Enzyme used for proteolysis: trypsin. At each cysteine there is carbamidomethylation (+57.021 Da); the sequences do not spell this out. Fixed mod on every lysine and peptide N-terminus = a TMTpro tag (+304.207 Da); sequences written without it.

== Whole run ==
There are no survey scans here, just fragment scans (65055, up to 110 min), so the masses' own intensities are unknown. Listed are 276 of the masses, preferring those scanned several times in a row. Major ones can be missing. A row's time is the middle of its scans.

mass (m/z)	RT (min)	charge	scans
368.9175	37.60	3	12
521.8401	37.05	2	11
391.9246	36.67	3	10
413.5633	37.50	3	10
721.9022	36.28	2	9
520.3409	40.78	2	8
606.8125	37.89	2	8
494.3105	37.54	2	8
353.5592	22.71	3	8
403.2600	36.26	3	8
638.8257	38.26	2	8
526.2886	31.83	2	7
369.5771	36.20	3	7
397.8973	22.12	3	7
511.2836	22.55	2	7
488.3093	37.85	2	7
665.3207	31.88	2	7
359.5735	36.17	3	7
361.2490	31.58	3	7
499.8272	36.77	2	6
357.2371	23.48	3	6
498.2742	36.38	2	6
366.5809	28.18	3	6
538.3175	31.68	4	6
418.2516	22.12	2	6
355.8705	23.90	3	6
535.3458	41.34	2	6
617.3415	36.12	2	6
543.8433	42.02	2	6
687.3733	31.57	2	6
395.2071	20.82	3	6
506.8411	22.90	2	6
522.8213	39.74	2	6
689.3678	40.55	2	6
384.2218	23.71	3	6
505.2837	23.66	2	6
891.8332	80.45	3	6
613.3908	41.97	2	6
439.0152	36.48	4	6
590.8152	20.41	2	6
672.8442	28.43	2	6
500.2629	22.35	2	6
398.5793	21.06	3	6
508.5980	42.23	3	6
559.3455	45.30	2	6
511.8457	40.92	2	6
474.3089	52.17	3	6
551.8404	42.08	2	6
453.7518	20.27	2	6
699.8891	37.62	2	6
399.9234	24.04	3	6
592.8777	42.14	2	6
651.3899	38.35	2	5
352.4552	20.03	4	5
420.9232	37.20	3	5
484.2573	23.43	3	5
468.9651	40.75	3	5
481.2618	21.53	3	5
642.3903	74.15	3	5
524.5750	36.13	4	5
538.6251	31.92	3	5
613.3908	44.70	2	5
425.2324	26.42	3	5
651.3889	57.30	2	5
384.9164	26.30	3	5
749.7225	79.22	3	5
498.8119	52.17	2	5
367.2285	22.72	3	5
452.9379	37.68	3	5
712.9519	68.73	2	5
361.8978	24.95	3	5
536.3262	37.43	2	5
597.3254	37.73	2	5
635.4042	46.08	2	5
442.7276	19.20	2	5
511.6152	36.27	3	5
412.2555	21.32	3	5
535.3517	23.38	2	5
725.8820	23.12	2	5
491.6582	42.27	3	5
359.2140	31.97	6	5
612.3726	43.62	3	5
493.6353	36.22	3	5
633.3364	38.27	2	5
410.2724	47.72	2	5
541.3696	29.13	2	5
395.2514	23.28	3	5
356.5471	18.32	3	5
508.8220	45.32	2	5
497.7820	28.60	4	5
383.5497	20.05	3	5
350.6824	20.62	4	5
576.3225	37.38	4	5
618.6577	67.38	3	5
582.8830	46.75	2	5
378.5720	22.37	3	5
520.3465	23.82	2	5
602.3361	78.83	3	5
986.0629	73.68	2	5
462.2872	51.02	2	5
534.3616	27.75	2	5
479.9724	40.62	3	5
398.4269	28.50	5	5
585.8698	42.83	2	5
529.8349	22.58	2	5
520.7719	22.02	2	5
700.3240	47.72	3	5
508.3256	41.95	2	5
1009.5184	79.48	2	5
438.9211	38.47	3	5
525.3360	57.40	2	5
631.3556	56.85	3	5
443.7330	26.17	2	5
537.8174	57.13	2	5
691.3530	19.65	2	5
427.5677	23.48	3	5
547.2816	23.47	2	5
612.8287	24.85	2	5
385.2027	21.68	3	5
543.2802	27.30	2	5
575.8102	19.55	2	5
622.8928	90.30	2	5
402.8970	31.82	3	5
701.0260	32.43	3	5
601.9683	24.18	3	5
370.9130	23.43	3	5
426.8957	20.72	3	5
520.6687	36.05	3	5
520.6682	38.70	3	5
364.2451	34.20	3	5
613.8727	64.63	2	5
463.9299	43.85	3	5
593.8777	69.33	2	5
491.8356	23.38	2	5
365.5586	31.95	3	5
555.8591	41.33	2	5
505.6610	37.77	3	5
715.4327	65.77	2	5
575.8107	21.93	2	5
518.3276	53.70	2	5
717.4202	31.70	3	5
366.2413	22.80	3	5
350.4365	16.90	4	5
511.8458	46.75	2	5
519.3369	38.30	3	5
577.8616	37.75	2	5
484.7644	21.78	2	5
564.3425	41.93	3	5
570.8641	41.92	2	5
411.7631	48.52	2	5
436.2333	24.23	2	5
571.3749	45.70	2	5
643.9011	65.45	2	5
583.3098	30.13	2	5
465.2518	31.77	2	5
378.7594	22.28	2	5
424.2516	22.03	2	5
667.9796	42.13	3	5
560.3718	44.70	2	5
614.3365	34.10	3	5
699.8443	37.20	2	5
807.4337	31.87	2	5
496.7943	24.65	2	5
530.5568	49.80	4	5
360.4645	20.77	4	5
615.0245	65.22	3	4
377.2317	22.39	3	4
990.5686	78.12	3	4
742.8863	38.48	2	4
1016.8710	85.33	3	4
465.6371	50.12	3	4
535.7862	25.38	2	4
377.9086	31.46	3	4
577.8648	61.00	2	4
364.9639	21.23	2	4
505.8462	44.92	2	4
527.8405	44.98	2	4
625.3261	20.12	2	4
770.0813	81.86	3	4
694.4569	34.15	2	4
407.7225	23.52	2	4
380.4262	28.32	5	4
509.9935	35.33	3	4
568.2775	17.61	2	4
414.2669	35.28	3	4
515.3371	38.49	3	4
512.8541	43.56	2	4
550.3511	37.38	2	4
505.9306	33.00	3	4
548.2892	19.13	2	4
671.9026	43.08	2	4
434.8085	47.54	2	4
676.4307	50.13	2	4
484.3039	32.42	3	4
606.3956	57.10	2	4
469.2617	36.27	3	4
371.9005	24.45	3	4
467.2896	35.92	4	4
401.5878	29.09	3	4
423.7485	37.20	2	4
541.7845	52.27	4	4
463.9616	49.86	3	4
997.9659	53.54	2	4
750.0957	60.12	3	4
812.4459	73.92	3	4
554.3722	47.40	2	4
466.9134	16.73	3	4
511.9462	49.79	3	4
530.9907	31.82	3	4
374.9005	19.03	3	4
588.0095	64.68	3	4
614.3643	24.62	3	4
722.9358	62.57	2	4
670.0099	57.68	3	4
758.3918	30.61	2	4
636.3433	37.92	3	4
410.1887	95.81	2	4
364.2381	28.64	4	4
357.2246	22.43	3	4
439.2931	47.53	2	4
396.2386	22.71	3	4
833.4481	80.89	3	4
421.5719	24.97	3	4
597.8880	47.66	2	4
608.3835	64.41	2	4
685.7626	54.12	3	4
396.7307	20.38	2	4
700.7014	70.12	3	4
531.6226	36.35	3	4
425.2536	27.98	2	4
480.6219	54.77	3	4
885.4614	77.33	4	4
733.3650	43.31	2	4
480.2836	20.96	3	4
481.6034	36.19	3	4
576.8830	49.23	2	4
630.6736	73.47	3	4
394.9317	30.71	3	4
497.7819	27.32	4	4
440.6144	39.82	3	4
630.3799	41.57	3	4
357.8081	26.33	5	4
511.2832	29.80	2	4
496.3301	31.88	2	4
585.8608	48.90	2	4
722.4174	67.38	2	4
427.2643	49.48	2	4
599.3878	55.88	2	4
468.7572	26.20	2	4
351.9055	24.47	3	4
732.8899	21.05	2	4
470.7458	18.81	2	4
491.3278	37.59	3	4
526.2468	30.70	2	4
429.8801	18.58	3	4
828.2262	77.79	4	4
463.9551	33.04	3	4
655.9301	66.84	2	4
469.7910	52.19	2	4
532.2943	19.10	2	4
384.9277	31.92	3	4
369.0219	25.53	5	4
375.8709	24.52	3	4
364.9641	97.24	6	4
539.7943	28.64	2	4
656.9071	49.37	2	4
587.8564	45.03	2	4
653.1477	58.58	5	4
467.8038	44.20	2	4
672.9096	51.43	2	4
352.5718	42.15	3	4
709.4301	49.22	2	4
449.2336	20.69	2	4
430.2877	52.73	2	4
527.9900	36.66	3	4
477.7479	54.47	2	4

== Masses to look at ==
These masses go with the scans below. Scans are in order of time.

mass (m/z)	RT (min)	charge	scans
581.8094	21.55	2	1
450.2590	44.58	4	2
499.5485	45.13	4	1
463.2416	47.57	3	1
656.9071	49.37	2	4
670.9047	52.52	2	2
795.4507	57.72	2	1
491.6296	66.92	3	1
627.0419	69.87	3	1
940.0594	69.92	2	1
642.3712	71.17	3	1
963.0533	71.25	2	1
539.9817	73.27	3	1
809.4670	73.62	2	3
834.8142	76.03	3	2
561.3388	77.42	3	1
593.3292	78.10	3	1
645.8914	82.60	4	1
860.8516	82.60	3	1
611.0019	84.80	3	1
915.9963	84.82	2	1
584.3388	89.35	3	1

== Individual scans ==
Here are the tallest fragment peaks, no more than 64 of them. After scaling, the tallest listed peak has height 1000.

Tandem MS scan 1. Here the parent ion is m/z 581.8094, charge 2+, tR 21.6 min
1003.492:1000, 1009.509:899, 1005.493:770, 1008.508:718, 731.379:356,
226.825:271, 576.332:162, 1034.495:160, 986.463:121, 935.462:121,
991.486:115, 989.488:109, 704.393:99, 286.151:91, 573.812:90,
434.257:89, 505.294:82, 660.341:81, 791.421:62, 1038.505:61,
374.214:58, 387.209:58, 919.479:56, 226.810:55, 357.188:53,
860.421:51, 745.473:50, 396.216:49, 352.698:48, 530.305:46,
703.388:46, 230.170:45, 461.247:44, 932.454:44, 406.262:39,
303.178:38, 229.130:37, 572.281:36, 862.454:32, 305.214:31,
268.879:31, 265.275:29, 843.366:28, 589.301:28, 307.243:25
Identified fragments: none made
Top hit: no reliable match

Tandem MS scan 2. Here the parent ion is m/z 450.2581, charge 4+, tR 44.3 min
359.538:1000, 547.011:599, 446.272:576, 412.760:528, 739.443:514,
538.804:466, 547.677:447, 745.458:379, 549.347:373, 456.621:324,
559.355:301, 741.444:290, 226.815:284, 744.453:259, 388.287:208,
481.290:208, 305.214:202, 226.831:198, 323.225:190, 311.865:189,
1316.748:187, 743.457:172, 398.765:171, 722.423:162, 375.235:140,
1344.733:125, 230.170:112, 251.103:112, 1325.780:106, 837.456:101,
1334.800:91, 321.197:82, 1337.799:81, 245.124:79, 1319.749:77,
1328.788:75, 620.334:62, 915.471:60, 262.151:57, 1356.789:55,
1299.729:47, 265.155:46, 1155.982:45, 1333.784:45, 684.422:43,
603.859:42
Identified fragments: 262.151 is y2 +SR, 375.235 is y3 +I, 745.458 is y7, 538.804 is y10^2+ +TTE, 722.423 is b3 +RNF, 245.124 is y2-NH3, 305.214 is cleaved tag
Top hit: RNFTTEVLGTISR (outside chance, 25%)

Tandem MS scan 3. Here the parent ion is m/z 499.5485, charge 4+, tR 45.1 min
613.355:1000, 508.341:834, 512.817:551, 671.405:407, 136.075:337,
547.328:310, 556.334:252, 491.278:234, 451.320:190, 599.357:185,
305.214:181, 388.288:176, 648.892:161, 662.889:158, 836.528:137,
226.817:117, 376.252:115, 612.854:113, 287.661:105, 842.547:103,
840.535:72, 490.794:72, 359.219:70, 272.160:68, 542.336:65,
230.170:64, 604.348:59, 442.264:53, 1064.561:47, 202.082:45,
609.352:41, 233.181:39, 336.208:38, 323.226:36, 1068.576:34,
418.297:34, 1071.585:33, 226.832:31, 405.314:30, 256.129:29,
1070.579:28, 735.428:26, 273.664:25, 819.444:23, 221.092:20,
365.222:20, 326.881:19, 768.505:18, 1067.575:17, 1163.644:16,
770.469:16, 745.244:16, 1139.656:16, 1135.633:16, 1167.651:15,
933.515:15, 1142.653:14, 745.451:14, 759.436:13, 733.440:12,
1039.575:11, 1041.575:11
Identified fragments: 451.320 is y1 +K, 508.341 is y2 +G, 671.405 is y3 +Y, 336.208 is y3^2+, 770.469 is y4 +V, 376.252 is b1 +A, 491.278 is b2 +D, 512.817 is b4^2+ +TK, 556.334 is b5^2+ +S, 613.355 is b6^2+ +N, 662.889 is b7^2+ +V, 547.328 is b5-H2O^2+, 604.348 is b6-H2O^2+, 202.082 is internal SN, 221.092 is internal YG, 735.428 is internal TKSN, 136.075 is Y immonium, 305.214 is cleaved tag
Top hit: ADTKSNVYGK (secure, 99%)

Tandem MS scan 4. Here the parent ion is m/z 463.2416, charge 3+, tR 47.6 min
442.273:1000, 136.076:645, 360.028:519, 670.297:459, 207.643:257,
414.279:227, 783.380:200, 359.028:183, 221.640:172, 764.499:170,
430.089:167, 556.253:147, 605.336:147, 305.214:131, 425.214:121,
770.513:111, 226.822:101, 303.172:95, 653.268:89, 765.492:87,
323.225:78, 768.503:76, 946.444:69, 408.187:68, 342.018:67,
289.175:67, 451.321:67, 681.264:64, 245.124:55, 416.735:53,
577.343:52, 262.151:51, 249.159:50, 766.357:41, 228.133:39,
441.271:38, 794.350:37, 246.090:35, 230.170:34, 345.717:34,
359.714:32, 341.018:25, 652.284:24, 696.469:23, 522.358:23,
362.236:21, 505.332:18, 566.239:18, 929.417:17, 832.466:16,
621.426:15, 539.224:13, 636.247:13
Identified fragments: 262.151 is y2 +SR, 425.214 is y3 +Y, 556.253 is y4 +M, 670.297 is y5 +N, 783.380 is y6 +L, 946.444 is y7 +Y, 442.273 is b1 +H, 221.640 is b1^2+, 605.336 is b2 +Y, 303.172 is b2^2+, 359.714 is b3^2+ +L, 832.466 is b4 +N, 416.735 is b4^2+, 245.124 is y2-NH3, 408.187 is y3-NH3, 539.224 is y4-NH3, 652.284 is y5-H2O, 653.268 is y5-NH3, 766.357 is y6-NH3, 929.417 is y7-NH3, 414.279 is a1, 577.343 is a2, 228.133 is internal LN, 246.090 is internal NM, 136.076 is Y immonium, 305.214 is cleaved tag
Top hit: HYLNMYSR (secure, 99%)

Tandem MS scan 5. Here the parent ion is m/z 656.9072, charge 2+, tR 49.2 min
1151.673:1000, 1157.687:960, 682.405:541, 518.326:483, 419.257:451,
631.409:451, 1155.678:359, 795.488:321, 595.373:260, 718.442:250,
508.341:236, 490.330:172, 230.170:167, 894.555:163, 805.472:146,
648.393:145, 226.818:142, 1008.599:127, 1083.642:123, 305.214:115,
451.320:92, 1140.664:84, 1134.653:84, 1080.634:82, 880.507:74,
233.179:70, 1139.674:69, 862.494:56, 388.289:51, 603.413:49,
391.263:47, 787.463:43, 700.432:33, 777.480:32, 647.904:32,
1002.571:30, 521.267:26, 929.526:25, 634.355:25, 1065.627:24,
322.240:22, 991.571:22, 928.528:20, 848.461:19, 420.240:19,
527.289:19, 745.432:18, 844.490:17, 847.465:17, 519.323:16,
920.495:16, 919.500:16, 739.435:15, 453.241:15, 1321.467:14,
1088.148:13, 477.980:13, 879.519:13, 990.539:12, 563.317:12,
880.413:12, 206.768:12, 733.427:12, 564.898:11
Identified fragments: 451.320 is y1 +K, 508.341 is y2 +G, 595.373 is y3 +S, 682.405 is y4 +S, 795.488 is y5 +L, 894.555 is y6 +V, 419.257 is b1 +N, 518.326 is b2 +V, 631.409 is b3 +L, 718.442 is b4 +S, 805.472 is b5 +S, 862.494 is b6 +G, 777.480 is y5-H2O, 700.432 is b4-H2O, 787.463 is b5-H2O, 844.490 is b6-H2O, 391.263 is a1, 490.330 is a2, 603.413 is a3, 647.904 is parent-H2O^2+, 648.393 is parent-NH3^2+, 305.214 is cleaved tag
Top hit: NVLSSGK (secure, 99%)

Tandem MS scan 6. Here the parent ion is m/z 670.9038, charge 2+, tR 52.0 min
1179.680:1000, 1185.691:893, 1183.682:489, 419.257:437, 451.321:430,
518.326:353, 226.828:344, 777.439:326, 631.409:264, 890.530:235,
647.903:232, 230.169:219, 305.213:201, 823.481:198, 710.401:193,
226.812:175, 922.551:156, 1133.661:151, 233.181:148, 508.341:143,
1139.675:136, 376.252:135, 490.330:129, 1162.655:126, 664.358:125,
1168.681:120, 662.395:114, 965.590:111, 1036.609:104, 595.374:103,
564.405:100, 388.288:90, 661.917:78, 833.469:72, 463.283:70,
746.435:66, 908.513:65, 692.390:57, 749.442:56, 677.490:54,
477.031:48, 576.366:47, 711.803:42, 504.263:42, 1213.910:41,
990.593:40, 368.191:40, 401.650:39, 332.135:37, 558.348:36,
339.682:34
Relative to scan 5, this peptide measures about 27.99 Da heavier. Shared peaks include scan 5's b1, b2, b3, y1, y2 and y3. Shifted by that mass: that scan's b4 to 746.435, b5 to 833.469, y4 to 710.401, y5 to 823.481, y6 to 922.551.
Identified fragments: 451.321 is y1 +K, 508.341 is y2 +G, 595.374 is y3 +S, 710.401 is y4 +S[Formyl], 823.481 is y5 +L, 922.551 is y6 +V, 419.257 is b1 +N, 518.326 is b2 +V, 631.409 is b3 +L, 746.435 is b4 +S[Formyl], 833.469 is b5 +S, 692.390 is y4-H2O, 490.330 is a2, 662.395 is parent-NH3^2+, 305.213 is cleaved tag
Top hit: NVLS[Formyl]SGK (probable, 90%)

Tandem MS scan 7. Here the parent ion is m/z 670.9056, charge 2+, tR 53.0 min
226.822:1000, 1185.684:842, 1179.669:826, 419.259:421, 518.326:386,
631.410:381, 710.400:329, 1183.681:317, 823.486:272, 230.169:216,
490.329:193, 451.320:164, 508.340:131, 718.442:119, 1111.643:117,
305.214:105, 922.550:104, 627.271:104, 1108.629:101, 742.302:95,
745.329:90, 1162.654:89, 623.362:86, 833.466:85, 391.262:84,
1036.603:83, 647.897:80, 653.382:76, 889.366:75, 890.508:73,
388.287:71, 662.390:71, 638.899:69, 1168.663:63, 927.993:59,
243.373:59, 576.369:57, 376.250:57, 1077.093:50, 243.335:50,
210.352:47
Same precursor as scan 6. A modification may sit on another residue here, which would move the fragments between the two sites. Shared peaks include that scan's b2, b3, b5, y1, y2, y4, y5 and y6.
Identified fragments: 451.320 is y1 +K, 508.340 is y2 +G, 623.362 is y3 +S[Formyl], 710.400 is y4 +S, 823.486 is y5 +L, 922.550 is y6 +V, 419.259 is b1 +N, 518.326 is b2 +V, 631.410 is b3 +L, 718.442 is b4 +S, 833.466 is b5 +S[Formyl], 391.262 is a1, 490.329 is a2, 662.390 is parent-NH3^2+, 305.214 is cleaved tag
Top hit: NVLSS[Formyl]GK (probable, 90%)

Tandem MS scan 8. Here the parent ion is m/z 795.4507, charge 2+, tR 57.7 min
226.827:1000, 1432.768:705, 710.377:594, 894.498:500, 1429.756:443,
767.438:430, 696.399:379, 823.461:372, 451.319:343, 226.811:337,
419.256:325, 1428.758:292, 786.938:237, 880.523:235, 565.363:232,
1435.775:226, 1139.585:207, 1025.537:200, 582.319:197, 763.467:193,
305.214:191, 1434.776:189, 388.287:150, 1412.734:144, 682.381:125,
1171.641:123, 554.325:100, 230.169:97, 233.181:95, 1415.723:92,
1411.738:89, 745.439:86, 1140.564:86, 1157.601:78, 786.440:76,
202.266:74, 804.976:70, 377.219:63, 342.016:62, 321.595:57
Identified fragments: 451.319 is y1 +K, 565.363 is y2 +N, 696.399 is y3 +M, 767.438 is y4 +A, 880.523 is y5 +L, 1171.641 is y7 +YQ, 419.256 is b1 +N, 582.319 is b2 +Y, 710.377 is b3 +Q, 823.461 is b4 +L, 894.498 is b5 +A, 1025.537 is b6 +M, 1139.585 is b7 +N, 554.325 is a2, 682.381 is a3, 786.440 is parent-H2O^2+, 786.938 is parent-NH3^2+, 305.214 is cleaved tag
Top hit: NYQLAMNK (secure, 99%)

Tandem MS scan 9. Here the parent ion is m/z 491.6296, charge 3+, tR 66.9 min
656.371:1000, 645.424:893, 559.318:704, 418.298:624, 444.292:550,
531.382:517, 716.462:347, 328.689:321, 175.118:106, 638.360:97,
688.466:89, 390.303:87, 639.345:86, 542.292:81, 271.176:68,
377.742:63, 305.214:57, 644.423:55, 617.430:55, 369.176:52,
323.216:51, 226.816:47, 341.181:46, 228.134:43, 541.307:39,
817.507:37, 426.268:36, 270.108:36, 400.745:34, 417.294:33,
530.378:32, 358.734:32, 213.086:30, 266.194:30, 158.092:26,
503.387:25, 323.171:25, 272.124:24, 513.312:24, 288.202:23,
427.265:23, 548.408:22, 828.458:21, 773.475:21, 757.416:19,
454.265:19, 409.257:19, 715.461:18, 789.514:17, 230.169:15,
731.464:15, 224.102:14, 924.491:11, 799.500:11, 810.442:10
Identified fragments: 175.118 is y1 +R, 288.202 is y2 +I, 444.292 is y4 +GV, 559.318 is y5 +N[Deamidated], 656.371 is y6 +P, 328.689 is y6^2+, 757.416 is y7 +T, 828.458 is y8 +A, 418.298 is b1 +L, 531.382 is b2 +L, 645.424 is b3 +N, 716.462 is b4 +A, 817.507 is b5 +T, 158.092 is y1-NH3, 271.176 is y2-NH3, 427.265 is y4-NH3, 542.292 is y5-NH3, 639.345 is y6-NH3, 810.442 is y8-H2O, 924.491 is y9-H2O, 799.500 is b5-H2O, 390.303 is a1, 503.387 is a2, 617.430 is a3, 688.466 is a4, 789.514 is a5, 213.086 is internal PN[Deamidated], 228.134 is internal LN, 270.108 is internal PN[Deamidated]G, 272.124 is internal N[Deamidated]GV, 369.176 is internal PN[Deamidated]GV, 305.214 is cleaved tag
Top hit: LLNATPN[Deamidated]GVIR (secure, 99%)

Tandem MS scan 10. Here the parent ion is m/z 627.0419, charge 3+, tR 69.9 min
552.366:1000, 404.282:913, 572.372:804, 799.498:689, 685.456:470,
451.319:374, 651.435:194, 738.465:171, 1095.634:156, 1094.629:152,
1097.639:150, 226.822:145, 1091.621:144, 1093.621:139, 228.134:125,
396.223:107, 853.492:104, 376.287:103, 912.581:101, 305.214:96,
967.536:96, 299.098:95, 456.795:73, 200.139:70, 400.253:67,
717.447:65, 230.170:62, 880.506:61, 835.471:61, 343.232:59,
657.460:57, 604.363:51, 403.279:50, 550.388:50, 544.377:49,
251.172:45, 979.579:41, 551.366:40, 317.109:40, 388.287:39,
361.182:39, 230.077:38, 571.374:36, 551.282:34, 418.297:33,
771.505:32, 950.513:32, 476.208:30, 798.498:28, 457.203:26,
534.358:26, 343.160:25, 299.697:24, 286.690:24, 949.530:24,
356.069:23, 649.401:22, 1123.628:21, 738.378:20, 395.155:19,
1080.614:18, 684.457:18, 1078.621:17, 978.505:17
Identified fragments: 451.319 is y1 +K, 552.366 is y2 +T, 651.435 is y3 +V, 738.465 is y4 +S, 853.492 is y5 +D, 967.536 is y6 +N, 1080.614 is y7 +I, 404.282 is b1 +V, 572.372 is b3 +PA, 685.456 is b4 +I, 799.498 is b5 +N, 912.581 is b6 +I, 534.358 is y2-H2O, 949.530 is y6-H2O, 950.513 is y6-NH3, 376.287 is a1, 544.377 is a3, 657.460 is a4, 771.505 is a5, 200.139 is internal IN-CO, 228.134 is internal IN, 230.077 is internal ND, 299.098 is internal NDS-H2O, 317.109 is internal NDS, 343.160 is internal IND, 396.223 is internal PAIN, 457.203 is internal NIND, 305.214 is cleaved tag
Top hit: VPAININDSVTK (secure, 99%)
Likely also present: LGEIYVVR, 2+, precursor 626.88. Ions: 604.363 is b3, 649.401 is y5, 717.447 is b4, 835.471 is y7, 880.506 is b5, 979.579 is b6

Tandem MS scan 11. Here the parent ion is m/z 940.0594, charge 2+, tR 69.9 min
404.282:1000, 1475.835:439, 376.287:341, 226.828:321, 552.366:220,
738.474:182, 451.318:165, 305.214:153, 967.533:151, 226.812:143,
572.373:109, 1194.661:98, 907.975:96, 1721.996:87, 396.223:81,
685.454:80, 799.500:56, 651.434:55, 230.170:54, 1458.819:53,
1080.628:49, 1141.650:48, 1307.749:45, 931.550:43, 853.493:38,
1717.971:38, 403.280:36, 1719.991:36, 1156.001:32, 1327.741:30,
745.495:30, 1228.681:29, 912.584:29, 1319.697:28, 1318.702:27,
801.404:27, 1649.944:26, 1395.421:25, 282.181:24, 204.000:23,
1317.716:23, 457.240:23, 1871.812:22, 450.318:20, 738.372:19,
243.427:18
Same neutral mass as scan 10, in a different charge state and at about the same time. The peaks in common include that scan's b5, b6, y1, y2, y3, y5, y6 and y7.
Identified fragments: 451.318 is y1 +K, 552.366 is y2 +T, 651.434 is y3 +V, 853.493 is y5 +DS, 967.533 is y6 +N, 1080.628 is y7 +I, 1194.661 is y8 +N, 1307.749 is y9 +I, 1475.835 is y11 +PA, 404.282 is b1 +V, 572.373 is b3 +PA, 685.454 is b4 +I, 799.500 is b5 +N, 912.584 is b6 +I, 1141.650 is b8 +ND, 1228.681 is b9 +S, 1327.741 is b10 +V, 1458.819 is y11-NH3, 376.287 is a1, 931.550 is parent-NH3^2+, 282.181 is internal PAI, 396.223 is internal PAIN, 305.214 is cleaved tag
Top hit: VPAININDSVTK (secure, 99%)

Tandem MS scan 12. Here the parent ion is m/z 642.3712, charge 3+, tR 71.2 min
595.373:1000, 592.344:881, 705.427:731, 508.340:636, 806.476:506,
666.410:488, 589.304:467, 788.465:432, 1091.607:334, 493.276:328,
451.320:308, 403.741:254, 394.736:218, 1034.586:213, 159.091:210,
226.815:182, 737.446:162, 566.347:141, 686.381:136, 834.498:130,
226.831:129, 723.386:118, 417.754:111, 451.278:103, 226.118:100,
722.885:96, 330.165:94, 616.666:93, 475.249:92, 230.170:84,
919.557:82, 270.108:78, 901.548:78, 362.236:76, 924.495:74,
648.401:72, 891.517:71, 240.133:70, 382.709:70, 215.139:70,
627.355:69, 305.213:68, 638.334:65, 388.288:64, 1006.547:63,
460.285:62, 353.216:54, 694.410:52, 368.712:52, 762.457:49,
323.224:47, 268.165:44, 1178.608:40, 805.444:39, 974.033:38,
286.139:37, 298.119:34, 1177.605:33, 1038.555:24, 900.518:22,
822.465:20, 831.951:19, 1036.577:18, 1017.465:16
Identified fragments: 451.320 is y1 +K, 508.340 is y2 +G, 595.373 is y3 +S, 666.410 is y4 +A, 737.446 is y5 +A, 834.498 is y6 +P, 417.754 is y6^2+, 891.517 is y7 +G, 1006.547 is y8 +D, 362.236 is b1 +G, 493.276 is b2 +M, 592.344 is b3 +V, 705.427 is b4 +I, 806.476 is b5 +T, 919.557 is b6 +I, 1034.586 is b7 +D, 1091.607 is b8 +G, 648.401 is y4-H2O, 788.465 is b5-H2O, 901.548 is b6-H2O, 215.139 is internal IT, 226.118 is internal GPA, 240.133 is internal PAA, 270.108 is internal DGP, 286.139 is internal IDG, 330.165 is internal TID, 305.213 is cleaved tag
Top hit: GMVITIDGPAASGK (secure, 99%)
Likely also present: GHQHANLDPLGLWQQDK, 4+, precursor 642.10. Ions: 566.347 is y2, 627.355 is b3, 694.410 is y3, 822.465 is y4, 1177.605 is b8

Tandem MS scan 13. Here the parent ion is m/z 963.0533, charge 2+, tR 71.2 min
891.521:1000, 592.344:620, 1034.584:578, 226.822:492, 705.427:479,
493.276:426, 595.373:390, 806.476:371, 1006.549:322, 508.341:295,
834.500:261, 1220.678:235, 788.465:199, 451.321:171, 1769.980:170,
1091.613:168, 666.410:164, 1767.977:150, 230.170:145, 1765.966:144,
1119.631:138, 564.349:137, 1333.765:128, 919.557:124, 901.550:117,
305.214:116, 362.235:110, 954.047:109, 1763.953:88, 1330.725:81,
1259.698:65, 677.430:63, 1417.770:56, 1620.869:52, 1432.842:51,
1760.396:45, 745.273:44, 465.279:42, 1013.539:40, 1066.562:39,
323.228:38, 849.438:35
The same neutral mass as scan 12, in a different charge state and at about the same time. The peaks in common include scan 12's b8, y1, y2, y3, y4, y6, y7 and y8.
Identified fragments: 451.321 is y1 +K, 508.341 is y2 +G, 595.373 is y3 +S, 666.410 is y4 +A, 834.500 is y6 +PA, 891.521 is y7 +G, 1006.549 is y8 +D, 1119.631 is y9 +I, 1220.678 is y10 +T, 1333.765 is y11 +I, 1432.842 is y12 +V, 362.235 is b1 +G, 493.276 is b2 +M, 592.344 is b3 +V, 705.427 is b4 +I, 806.476 is b5 +T, 919.557 is b6 +I, 1034.584 is b7 +D, 1091.613 is b8 +G, 1259.698 is b10 +PA, 1330.725 is b11 +A, 1417.770 is b12 +S, 788.465 is b5-H2O, 901.550 is b6-H2O, 465.279 is a2, 564.349 is a3, 677.430 is a4, 954.047 is parent-H2O^2+, 305.214 is cleaved tag
Top hit: GMVITIDGPAASGK (secure, 99%)

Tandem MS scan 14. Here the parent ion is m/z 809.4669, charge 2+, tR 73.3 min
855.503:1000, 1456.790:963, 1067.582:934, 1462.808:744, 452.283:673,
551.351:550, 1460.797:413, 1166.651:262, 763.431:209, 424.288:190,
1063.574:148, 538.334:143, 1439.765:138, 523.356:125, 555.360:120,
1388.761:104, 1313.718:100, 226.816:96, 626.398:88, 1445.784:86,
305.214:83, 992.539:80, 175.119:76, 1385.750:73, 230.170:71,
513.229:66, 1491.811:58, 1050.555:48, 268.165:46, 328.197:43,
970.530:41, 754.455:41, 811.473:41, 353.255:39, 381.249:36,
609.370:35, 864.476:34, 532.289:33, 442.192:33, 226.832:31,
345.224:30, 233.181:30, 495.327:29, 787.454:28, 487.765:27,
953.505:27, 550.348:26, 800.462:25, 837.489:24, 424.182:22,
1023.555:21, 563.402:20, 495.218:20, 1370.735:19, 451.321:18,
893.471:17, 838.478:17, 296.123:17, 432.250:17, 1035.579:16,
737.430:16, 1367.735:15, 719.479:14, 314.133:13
Identified fragments: 175.119 is y1 +R, 345.224 is y3 +GI, 555.360 is y5 +PL, 626.398 is y6 +A, 754.455 is y7 +Q, 855.503 is y8 +T, 970.530 is y9 +D, 1067.582 is y10 +P, 1166.651 is y11 +V, 452.283 is b1 +F, 551.351 is b2 +V, 763.431 is b4 +PD, 864.476 is b5 +T, 992.539 is b6 +Q, 1063.574 is b7 +A, 328.197 is y3-NH3, 538.334 is y5-NH3, 609.370 is y6-NH3, 737.430 is y7-NH3, 837.489 is y8-H2O, 838.478 is y8-NH3, 953.505 is y9-NH3, 1050.555 is y10-NH3, 424.288 is a1, 523.356 is a2, 1035.579 is a7, 800.462 is parent-H2O^2+, 268.165 is internal PLG, 296.123 is internal PDT-H2O, 314.133 is internal PDT, 381.249 is internal PLGI, 442.192 is internal PDTQ, 513.229 is internal PDTQA, 305.214 is cleaved tag
Top hit: FVPDTQAPLGIR (secure, 99%)

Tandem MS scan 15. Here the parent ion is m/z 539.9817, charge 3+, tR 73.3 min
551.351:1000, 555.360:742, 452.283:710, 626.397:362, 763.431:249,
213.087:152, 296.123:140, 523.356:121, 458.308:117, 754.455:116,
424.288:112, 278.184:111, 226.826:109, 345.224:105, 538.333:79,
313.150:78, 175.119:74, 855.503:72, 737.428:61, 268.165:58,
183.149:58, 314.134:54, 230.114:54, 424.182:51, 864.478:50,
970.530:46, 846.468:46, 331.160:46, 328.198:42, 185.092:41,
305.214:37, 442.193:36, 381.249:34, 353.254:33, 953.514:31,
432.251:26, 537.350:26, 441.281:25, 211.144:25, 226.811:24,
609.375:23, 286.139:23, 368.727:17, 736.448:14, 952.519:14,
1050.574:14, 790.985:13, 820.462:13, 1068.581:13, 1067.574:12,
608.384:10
Same neutral mass as scan 14, at another charge and at about the same time. Recurring here: scan 14's y1, y3, y5, y6, y7, y8, y9 and y10.
Identified fragments: 175.119 is y1 +R, 345.224 is y3 +GI, 458.308 is y4 +L, 555.360 is y5 +P, 278.184 is y5^2+, 626.397 is y6 +A, 754.455 is y7 +Q, 855.503 is y8 +T, 970.530 is y9 +D, 1067.574 is y10 +P, 452.283 is b1 +F, 551.351 is b2 +V, 763.431 is b4 +PD, 864.478 is b5 +T, 328.198 is y3-NH3, 441.281 is y4-NH3, 538.333 is y5-NH3, 609.375 is y6-NH3, 737.428 is y7-NH3, 952.519 is y9-H2O, 846.468 is b5-H2O, 424.288 is a1, 523.356 is a2, 183.149 is internal PL-CO, 185.092 is internal PD-CO, 211.144 is internal PL, 213.087 is internal PD, 230.114 is internal TQ, 268.165 is internal PLG, 296.123 is internal PDT-H2O, 314.134 is internal PDT, 381.249 is internal PLGI, 442.193 is internal PDTQ, 305.214 is cleaved tag, 1068.581 is y10 M+1
Top hit: FVPDTQAPLGIR (secure, 99%)

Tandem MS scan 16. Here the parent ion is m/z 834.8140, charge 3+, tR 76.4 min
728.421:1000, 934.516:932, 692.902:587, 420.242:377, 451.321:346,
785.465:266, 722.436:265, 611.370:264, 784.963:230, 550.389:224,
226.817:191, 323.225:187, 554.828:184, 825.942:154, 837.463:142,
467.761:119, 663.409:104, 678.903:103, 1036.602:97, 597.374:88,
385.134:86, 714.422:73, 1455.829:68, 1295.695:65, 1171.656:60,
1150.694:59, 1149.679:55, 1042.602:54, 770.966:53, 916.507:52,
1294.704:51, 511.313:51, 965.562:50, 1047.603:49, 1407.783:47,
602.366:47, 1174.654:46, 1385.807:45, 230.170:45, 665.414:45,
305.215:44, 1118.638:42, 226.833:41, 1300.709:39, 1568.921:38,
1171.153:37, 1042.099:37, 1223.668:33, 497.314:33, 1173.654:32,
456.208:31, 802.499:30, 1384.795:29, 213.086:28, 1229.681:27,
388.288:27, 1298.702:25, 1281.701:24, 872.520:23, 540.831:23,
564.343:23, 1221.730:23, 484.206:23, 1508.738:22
Identified fragments: 451.321 is y1 +K, 550.389 is y2 +V, 1384.795 is y10, 692.902 is y10^2+, 1455.829 is y11 +A, 728.421 is y11^2+, 1568.921 is y12 +I, 784.963 is y12^2+, 934.516 is b6, 1047.603 is b7 +I, 1118.638 is b8 +A, 916.507 is b6-H2O, 1281.701 is b10-NH3, 305.215 is cleaved tag, 785.465 is y12^2+ M+1, 1385.807 is y10 M+1
Top hit: AQTTDIIAPT[Dehydrated]AGIEFHVK (outside chance, 25%) / AQTTDIIAPTAGIE[Dehydrated]FHVK (outside chance, 10%)
Too few site-determining ions to place the modification firmly.

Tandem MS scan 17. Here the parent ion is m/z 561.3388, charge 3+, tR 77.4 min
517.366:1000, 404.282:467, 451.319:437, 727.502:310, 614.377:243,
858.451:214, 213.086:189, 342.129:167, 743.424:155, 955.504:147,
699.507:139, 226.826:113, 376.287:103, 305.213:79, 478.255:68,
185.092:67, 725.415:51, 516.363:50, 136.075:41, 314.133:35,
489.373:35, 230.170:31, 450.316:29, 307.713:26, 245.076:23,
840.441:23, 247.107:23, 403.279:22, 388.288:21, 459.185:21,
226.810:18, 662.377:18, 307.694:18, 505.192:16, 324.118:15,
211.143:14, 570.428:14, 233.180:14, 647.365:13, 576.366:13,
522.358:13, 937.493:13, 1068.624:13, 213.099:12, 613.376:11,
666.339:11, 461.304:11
Identified fragments: 451.319 is y1 +K, 614.377 is y2 +Y, 307.694 is y2^2+, 743.424 is y3 +E, 858.451 is y4 +D, 955.504 is y5 +P, 478.255 is y5^2+, 404.282 is b1 +V, 517.366 is b2 +I, 727.502 is b4 +PL, 1068.624 is b7 +PDE, 725.415 is y3-H2O, 840.441 is y4-H2O, 937.493 is y5-H2O, 376.287 is a1, 489.373 is a2, 699.507 is a4, 185.092 is internal PD-CO, 211.143 is internal IP, 213.086 is internal PD, 245.076 is internal DE, 324.118 is internal PDE-H2O, 342.129 is internal PDE, 505.192 is internal PDEY, 136.075 is Y immonium, 305.213 is cleaved tag
Top hit: VIPLPDEYK (secure, 99%)

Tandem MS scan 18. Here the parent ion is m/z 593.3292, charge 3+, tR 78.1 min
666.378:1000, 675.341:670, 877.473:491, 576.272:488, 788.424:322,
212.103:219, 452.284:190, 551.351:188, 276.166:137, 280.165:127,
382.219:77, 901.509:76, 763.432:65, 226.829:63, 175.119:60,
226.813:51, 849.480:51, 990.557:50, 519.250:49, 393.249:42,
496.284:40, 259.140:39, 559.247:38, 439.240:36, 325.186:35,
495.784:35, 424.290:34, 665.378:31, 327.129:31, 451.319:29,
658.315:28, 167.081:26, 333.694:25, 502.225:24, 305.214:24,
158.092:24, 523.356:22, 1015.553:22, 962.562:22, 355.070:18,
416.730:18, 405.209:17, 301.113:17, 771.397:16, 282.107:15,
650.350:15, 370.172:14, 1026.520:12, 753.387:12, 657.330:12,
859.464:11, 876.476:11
Identified fragments: 175.119 is y1 +R, 276.166 is y2 +T, 405.209 is y3 +E, 519.250 is y4 +N, 576.272 is y5 +G, 675.341 is y6 +V, 788.424 is y7 +L, 901.509 is y8 +L, 1015.553 is y9 +N, 452.284 is b1 +F, 551.351 is b2 +V, 666.378 is b3 +D, 763.432 is b4 +P, 877.473 is b5 +N, 990.557 is b6 +L, 158.092 is y1-NH3, 259.140 is y2-NH3, 502.225 is y4-NH3, 559.247 is y5-NH3, 657.330 is y6-H2O, 658.315 is y6-NH3, 771.397 is y7-NH3, 859.464 is b5-H2O, 424.290 is a1, 523.356 is a2, 849.480 is a5, 962.562 is a6, 212.103 is internal PN, 301.113 is internal GNE, 325.186 is internal PNL, 327.129 is internal DPN, 305.214 is cleaved tag
Top hit: FVDPNLLVGNETR (secure, 99%)

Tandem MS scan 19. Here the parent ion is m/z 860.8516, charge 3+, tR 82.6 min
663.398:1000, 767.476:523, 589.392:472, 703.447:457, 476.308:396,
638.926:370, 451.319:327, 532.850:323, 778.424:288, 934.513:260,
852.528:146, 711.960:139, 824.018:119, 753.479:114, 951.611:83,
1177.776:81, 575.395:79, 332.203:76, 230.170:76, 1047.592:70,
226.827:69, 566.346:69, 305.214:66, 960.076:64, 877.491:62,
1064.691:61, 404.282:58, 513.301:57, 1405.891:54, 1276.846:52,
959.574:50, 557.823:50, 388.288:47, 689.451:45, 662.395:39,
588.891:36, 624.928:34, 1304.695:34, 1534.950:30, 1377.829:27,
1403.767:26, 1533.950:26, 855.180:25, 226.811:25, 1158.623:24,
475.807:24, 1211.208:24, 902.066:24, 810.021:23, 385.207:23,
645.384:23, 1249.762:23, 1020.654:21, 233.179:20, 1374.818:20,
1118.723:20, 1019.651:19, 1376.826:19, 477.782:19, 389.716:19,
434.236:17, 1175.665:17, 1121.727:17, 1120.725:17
Identified fragments: 451.319 is y1 +K, 566.346 is y2 +D, 663.398 is y3 +P, 332.203 is y3^2+, 778.424 is y4 +D, 389.716 is y4^2+, 877.491 is y5 +V, 934.513 is y6 +G, 1047.592 is y7 +L, 1175.665 is y8 +Q, 1304.695 is y9 +E, 1403.767 is y10 +V, 404.282 is b1 +V, 951.611 is b3 +KD, 476.308 is b3^2+, 1064.691 is b4 +I, 532.850 is b4^2+, 1177.776 is b5 +I, 589.392 is b5^2+, 1276.846 is b6 +V, 638.926 is b6^2+, 1405.891 is b7 +E, 703.447 is b7^2+, 1533.950 is b8 +Q, 767.476 is b8^2+, 824.018 is b9^2+ +L, 852.528 is b10^2+ +G, 902.066 is b11^2+ +V, 959.574 is b12^2+ +D, 645.384 is y3-H2O, 1158.623 is y8-NH3, 855.180 is parent-NH3^3+, 385.207 is internal LGVD, 305.214 is cleaved tag, 960.076 is b12^2+ M+1, 1534.950 is b8 M+1
Top hit: VKDIIVEQLGVDPDK (secure, 99%)

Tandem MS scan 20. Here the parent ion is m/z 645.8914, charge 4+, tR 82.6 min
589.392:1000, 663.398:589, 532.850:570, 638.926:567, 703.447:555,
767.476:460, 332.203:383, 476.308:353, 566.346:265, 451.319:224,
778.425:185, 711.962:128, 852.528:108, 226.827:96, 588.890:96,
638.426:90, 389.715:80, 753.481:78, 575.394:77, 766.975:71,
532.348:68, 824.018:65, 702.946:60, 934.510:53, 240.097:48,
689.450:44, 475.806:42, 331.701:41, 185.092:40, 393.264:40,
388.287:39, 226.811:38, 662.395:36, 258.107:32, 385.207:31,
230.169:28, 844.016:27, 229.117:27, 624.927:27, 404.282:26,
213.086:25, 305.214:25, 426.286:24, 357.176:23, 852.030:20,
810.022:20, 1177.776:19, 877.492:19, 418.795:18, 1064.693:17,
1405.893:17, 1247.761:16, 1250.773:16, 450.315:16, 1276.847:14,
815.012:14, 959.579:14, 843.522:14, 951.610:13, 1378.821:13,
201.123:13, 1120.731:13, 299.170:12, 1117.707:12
The same neutral mass as scan 19, in a different charge state and at about the same time. The peaks in common include scan 19's y1, y2, y3, y3^2+, y4, y4^2+, y5 and y6.
Identified fragments: 451.319 is y1 +K, 566.346 is y2 +D, 663.398 is y3 +P, 332.203 is y3^2+, 778.425 is y4 +D, 389.715 is y4^2+, 877.492 is y5 +V, 934.510 is y6 +G, 404.282 is b1 +V, 418.795 is b2^2+ +K, 951.610 is b3 +D, 476.308 is b3^2+, 1064.693 is b4 +I, 532.850 is b4^2+, 1177.776 is b5 +I, 589.392 is b5^2+, 1276.847 is b6 +V, 638.926 is b6^2+, 1405.893 is b7 +E, 703.447 is b7^2+, 767.476 is b8^2+ +Q, 824.018 is b9^2+ +L, 852.528 is b10^2+ +G, 959.579 is b12^2+ +VD, 815.012 is b9-H2O^2+, 843.522 is b10-H2O^2+, 844.016 is b10-NH3^2+, 185.092 is internal DP-CO, 201.123 is internal DI-CO, 213.086 is internal DP, 229.117 is internal DI, 240.097 is internal EQ-H2O, 258.107 is internal EQ, 299.170 is internal QLG, 357.176 is internal VEQ, 385.207 is internal LGVD, 305.214 is cleaved tag
Top hit: VKDIIVEQLGVDPDK (secure, 99%)

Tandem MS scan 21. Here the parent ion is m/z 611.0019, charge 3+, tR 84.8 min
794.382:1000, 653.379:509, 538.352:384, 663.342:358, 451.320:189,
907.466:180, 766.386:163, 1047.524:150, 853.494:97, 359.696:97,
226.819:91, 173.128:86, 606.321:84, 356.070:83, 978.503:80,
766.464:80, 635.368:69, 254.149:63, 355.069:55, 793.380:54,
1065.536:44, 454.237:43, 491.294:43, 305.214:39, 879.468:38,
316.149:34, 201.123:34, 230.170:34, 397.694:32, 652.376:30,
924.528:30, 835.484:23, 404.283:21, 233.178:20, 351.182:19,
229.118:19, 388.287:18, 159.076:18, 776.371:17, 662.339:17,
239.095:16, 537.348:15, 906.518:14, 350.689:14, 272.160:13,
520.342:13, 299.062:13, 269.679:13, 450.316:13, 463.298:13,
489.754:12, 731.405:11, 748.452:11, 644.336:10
Identified fragments: 451.320 is y1 +K, 538.352 is y2 +S, 269.679 is y2^2+, 653.379 is y3 +D, 766.464 is y4 +L, 853.494 is y5 +S, 924.528 is y6 +A, 491.294 is b1 +W, 606.321 is b2 +D, 663.342 is b3 +G, 794.382 is b4 +M, 907.466 is b5 +L, 978.503 is b6 +A, 1065.536 is b7 +S, 520.342 is y2-H2O, 635.368 is y3-H2O, 748.452 is y4-H2O, 835.484 is y5-H2O, 906.518 is y6-H2O, 662.339 is y10-NH3^2+, 776.371 is b4-H2O, 1047.524 is b7-H2O, 463.298 is a1, 766.386 is a4, 879.468 is a5, 159.076 is internal AS, 173.128 is internal SL-CO, 201.123 is internal SL, 229.118 is internal LD, 254.149 is internal LAS-H2O, 272.160 is internal LAS, 316.149 is internal SLD, 305.214 is cleaved tag
Top hit: WDGMLASLDSK (secure, 99%)

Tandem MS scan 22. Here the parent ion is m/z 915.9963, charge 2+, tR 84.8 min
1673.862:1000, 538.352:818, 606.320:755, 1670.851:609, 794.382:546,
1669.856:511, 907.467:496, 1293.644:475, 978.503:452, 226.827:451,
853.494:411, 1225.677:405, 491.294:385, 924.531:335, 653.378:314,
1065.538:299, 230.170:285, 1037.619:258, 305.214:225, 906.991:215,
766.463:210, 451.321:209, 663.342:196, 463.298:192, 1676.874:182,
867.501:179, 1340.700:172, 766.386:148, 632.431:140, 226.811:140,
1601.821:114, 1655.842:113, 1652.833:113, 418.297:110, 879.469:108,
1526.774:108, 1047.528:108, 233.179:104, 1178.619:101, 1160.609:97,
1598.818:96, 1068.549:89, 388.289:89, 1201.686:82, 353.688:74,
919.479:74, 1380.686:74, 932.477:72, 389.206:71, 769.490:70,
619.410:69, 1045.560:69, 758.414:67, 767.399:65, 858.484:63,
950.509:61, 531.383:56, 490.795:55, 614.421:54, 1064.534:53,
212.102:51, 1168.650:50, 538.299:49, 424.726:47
The same neutral mass as scan 21, at another charge and at about the same time. Shared peaks include that scan's b6, b7, y1, y2, y3, y4, y5 and y6.
Identified fragments: 451.321 is y1 +K, 538.352 is y2 +S, 653.378 is y3 +D, 766.463 is y4 +L, 853.494 is y5 +S, 924.531 is y6 +A, 1037.619 is y7 +L, 1168.650 is y8 +M, 1225.677 is y9 +G, 1340.700 is y10 +D, 491.294 is b1 +W, 606.320 is b2 +D, 663.342 is b3 +G, 794.382 is b4 +M, 907.467 is b5 +L, 978.503 is b6 +A, 1065.538 is b7 +S, 1178.619 is b8 +L, 1293.644 is b9 +D, 1380.686 is b10 +S, 1047.528 is b7-H2O, 1160.609 is b8-H2O, 463.298 is a1, 766.386 is a4, 879.469 is a5, 950.509 is a6, 906.991 is parent-H2O^2+, 305.214 is cleaved tag
Top hit: WDGMLASLDSK (secure, 99%)

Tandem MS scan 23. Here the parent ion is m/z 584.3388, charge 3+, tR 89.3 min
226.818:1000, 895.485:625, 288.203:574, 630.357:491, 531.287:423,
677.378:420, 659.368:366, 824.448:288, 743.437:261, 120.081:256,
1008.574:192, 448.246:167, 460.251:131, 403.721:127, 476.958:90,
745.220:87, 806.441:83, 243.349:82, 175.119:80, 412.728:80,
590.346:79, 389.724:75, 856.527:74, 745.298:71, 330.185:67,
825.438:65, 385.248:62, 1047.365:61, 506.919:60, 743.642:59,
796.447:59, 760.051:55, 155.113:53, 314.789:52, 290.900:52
Identified fragments: 175.119 is y1 +R, 288.203 is y2 +L, 460.251 is y4 +GD, 531.287 is y5 +A, 630.357 is y6 +V, 743.437 is y7 +L, 856.527 is y8 +L, 590.346 is b3 +EVG, 677.378 is b4 +S, 824.448 is b5 +F, 895.485 is b6 +A, 1008.574 is b7 +L, 806.441 is b5-H2O, 796.447 is a5, 120.081 is F immonium
Top hit: EVGSFALLVAGDLR (secure, 98%)

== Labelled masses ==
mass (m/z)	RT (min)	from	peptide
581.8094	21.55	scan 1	unknown
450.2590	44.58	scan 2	RNFTTEVLGTISR (only a guess)
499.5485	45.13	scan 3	ADTKSNVYGK
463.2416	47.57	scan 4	HYLNMYSR
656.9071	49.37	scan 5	NVLSSGK
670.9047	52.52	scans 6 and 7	NVLS[Formyl]SGK
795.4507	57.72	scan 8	NYQLAMNK
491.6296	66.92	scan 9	LLNATPN[Deamidated]GVIR
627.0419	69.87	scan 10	VPAININDSVTK
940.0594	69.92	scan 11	VPAININDSVTK
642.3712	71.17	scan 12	GMVITIDGPAASGK
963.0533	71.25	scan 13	GMVITIDGPAASGK
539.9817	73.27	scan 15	FVPDTQAPLGIR
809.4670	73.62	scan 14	FVPDTQAPLGIR
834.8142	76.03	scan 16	AQTTDIIAPT[Dehydrated]AGIEFHVK (only a guess)
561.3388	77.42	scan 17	VIPLPDEYK
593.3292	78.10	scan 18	FVDPNLLVGNETR
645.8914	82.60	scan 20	VKDIIVEQLGVDPDK
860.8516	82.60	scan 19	VKDIIVEQLGVDPDK
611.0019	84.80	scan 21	WDGMLASLDSK
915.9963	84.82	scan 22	WDGMLASLDSK
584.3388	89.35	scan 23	EVGSFALLVAGDLR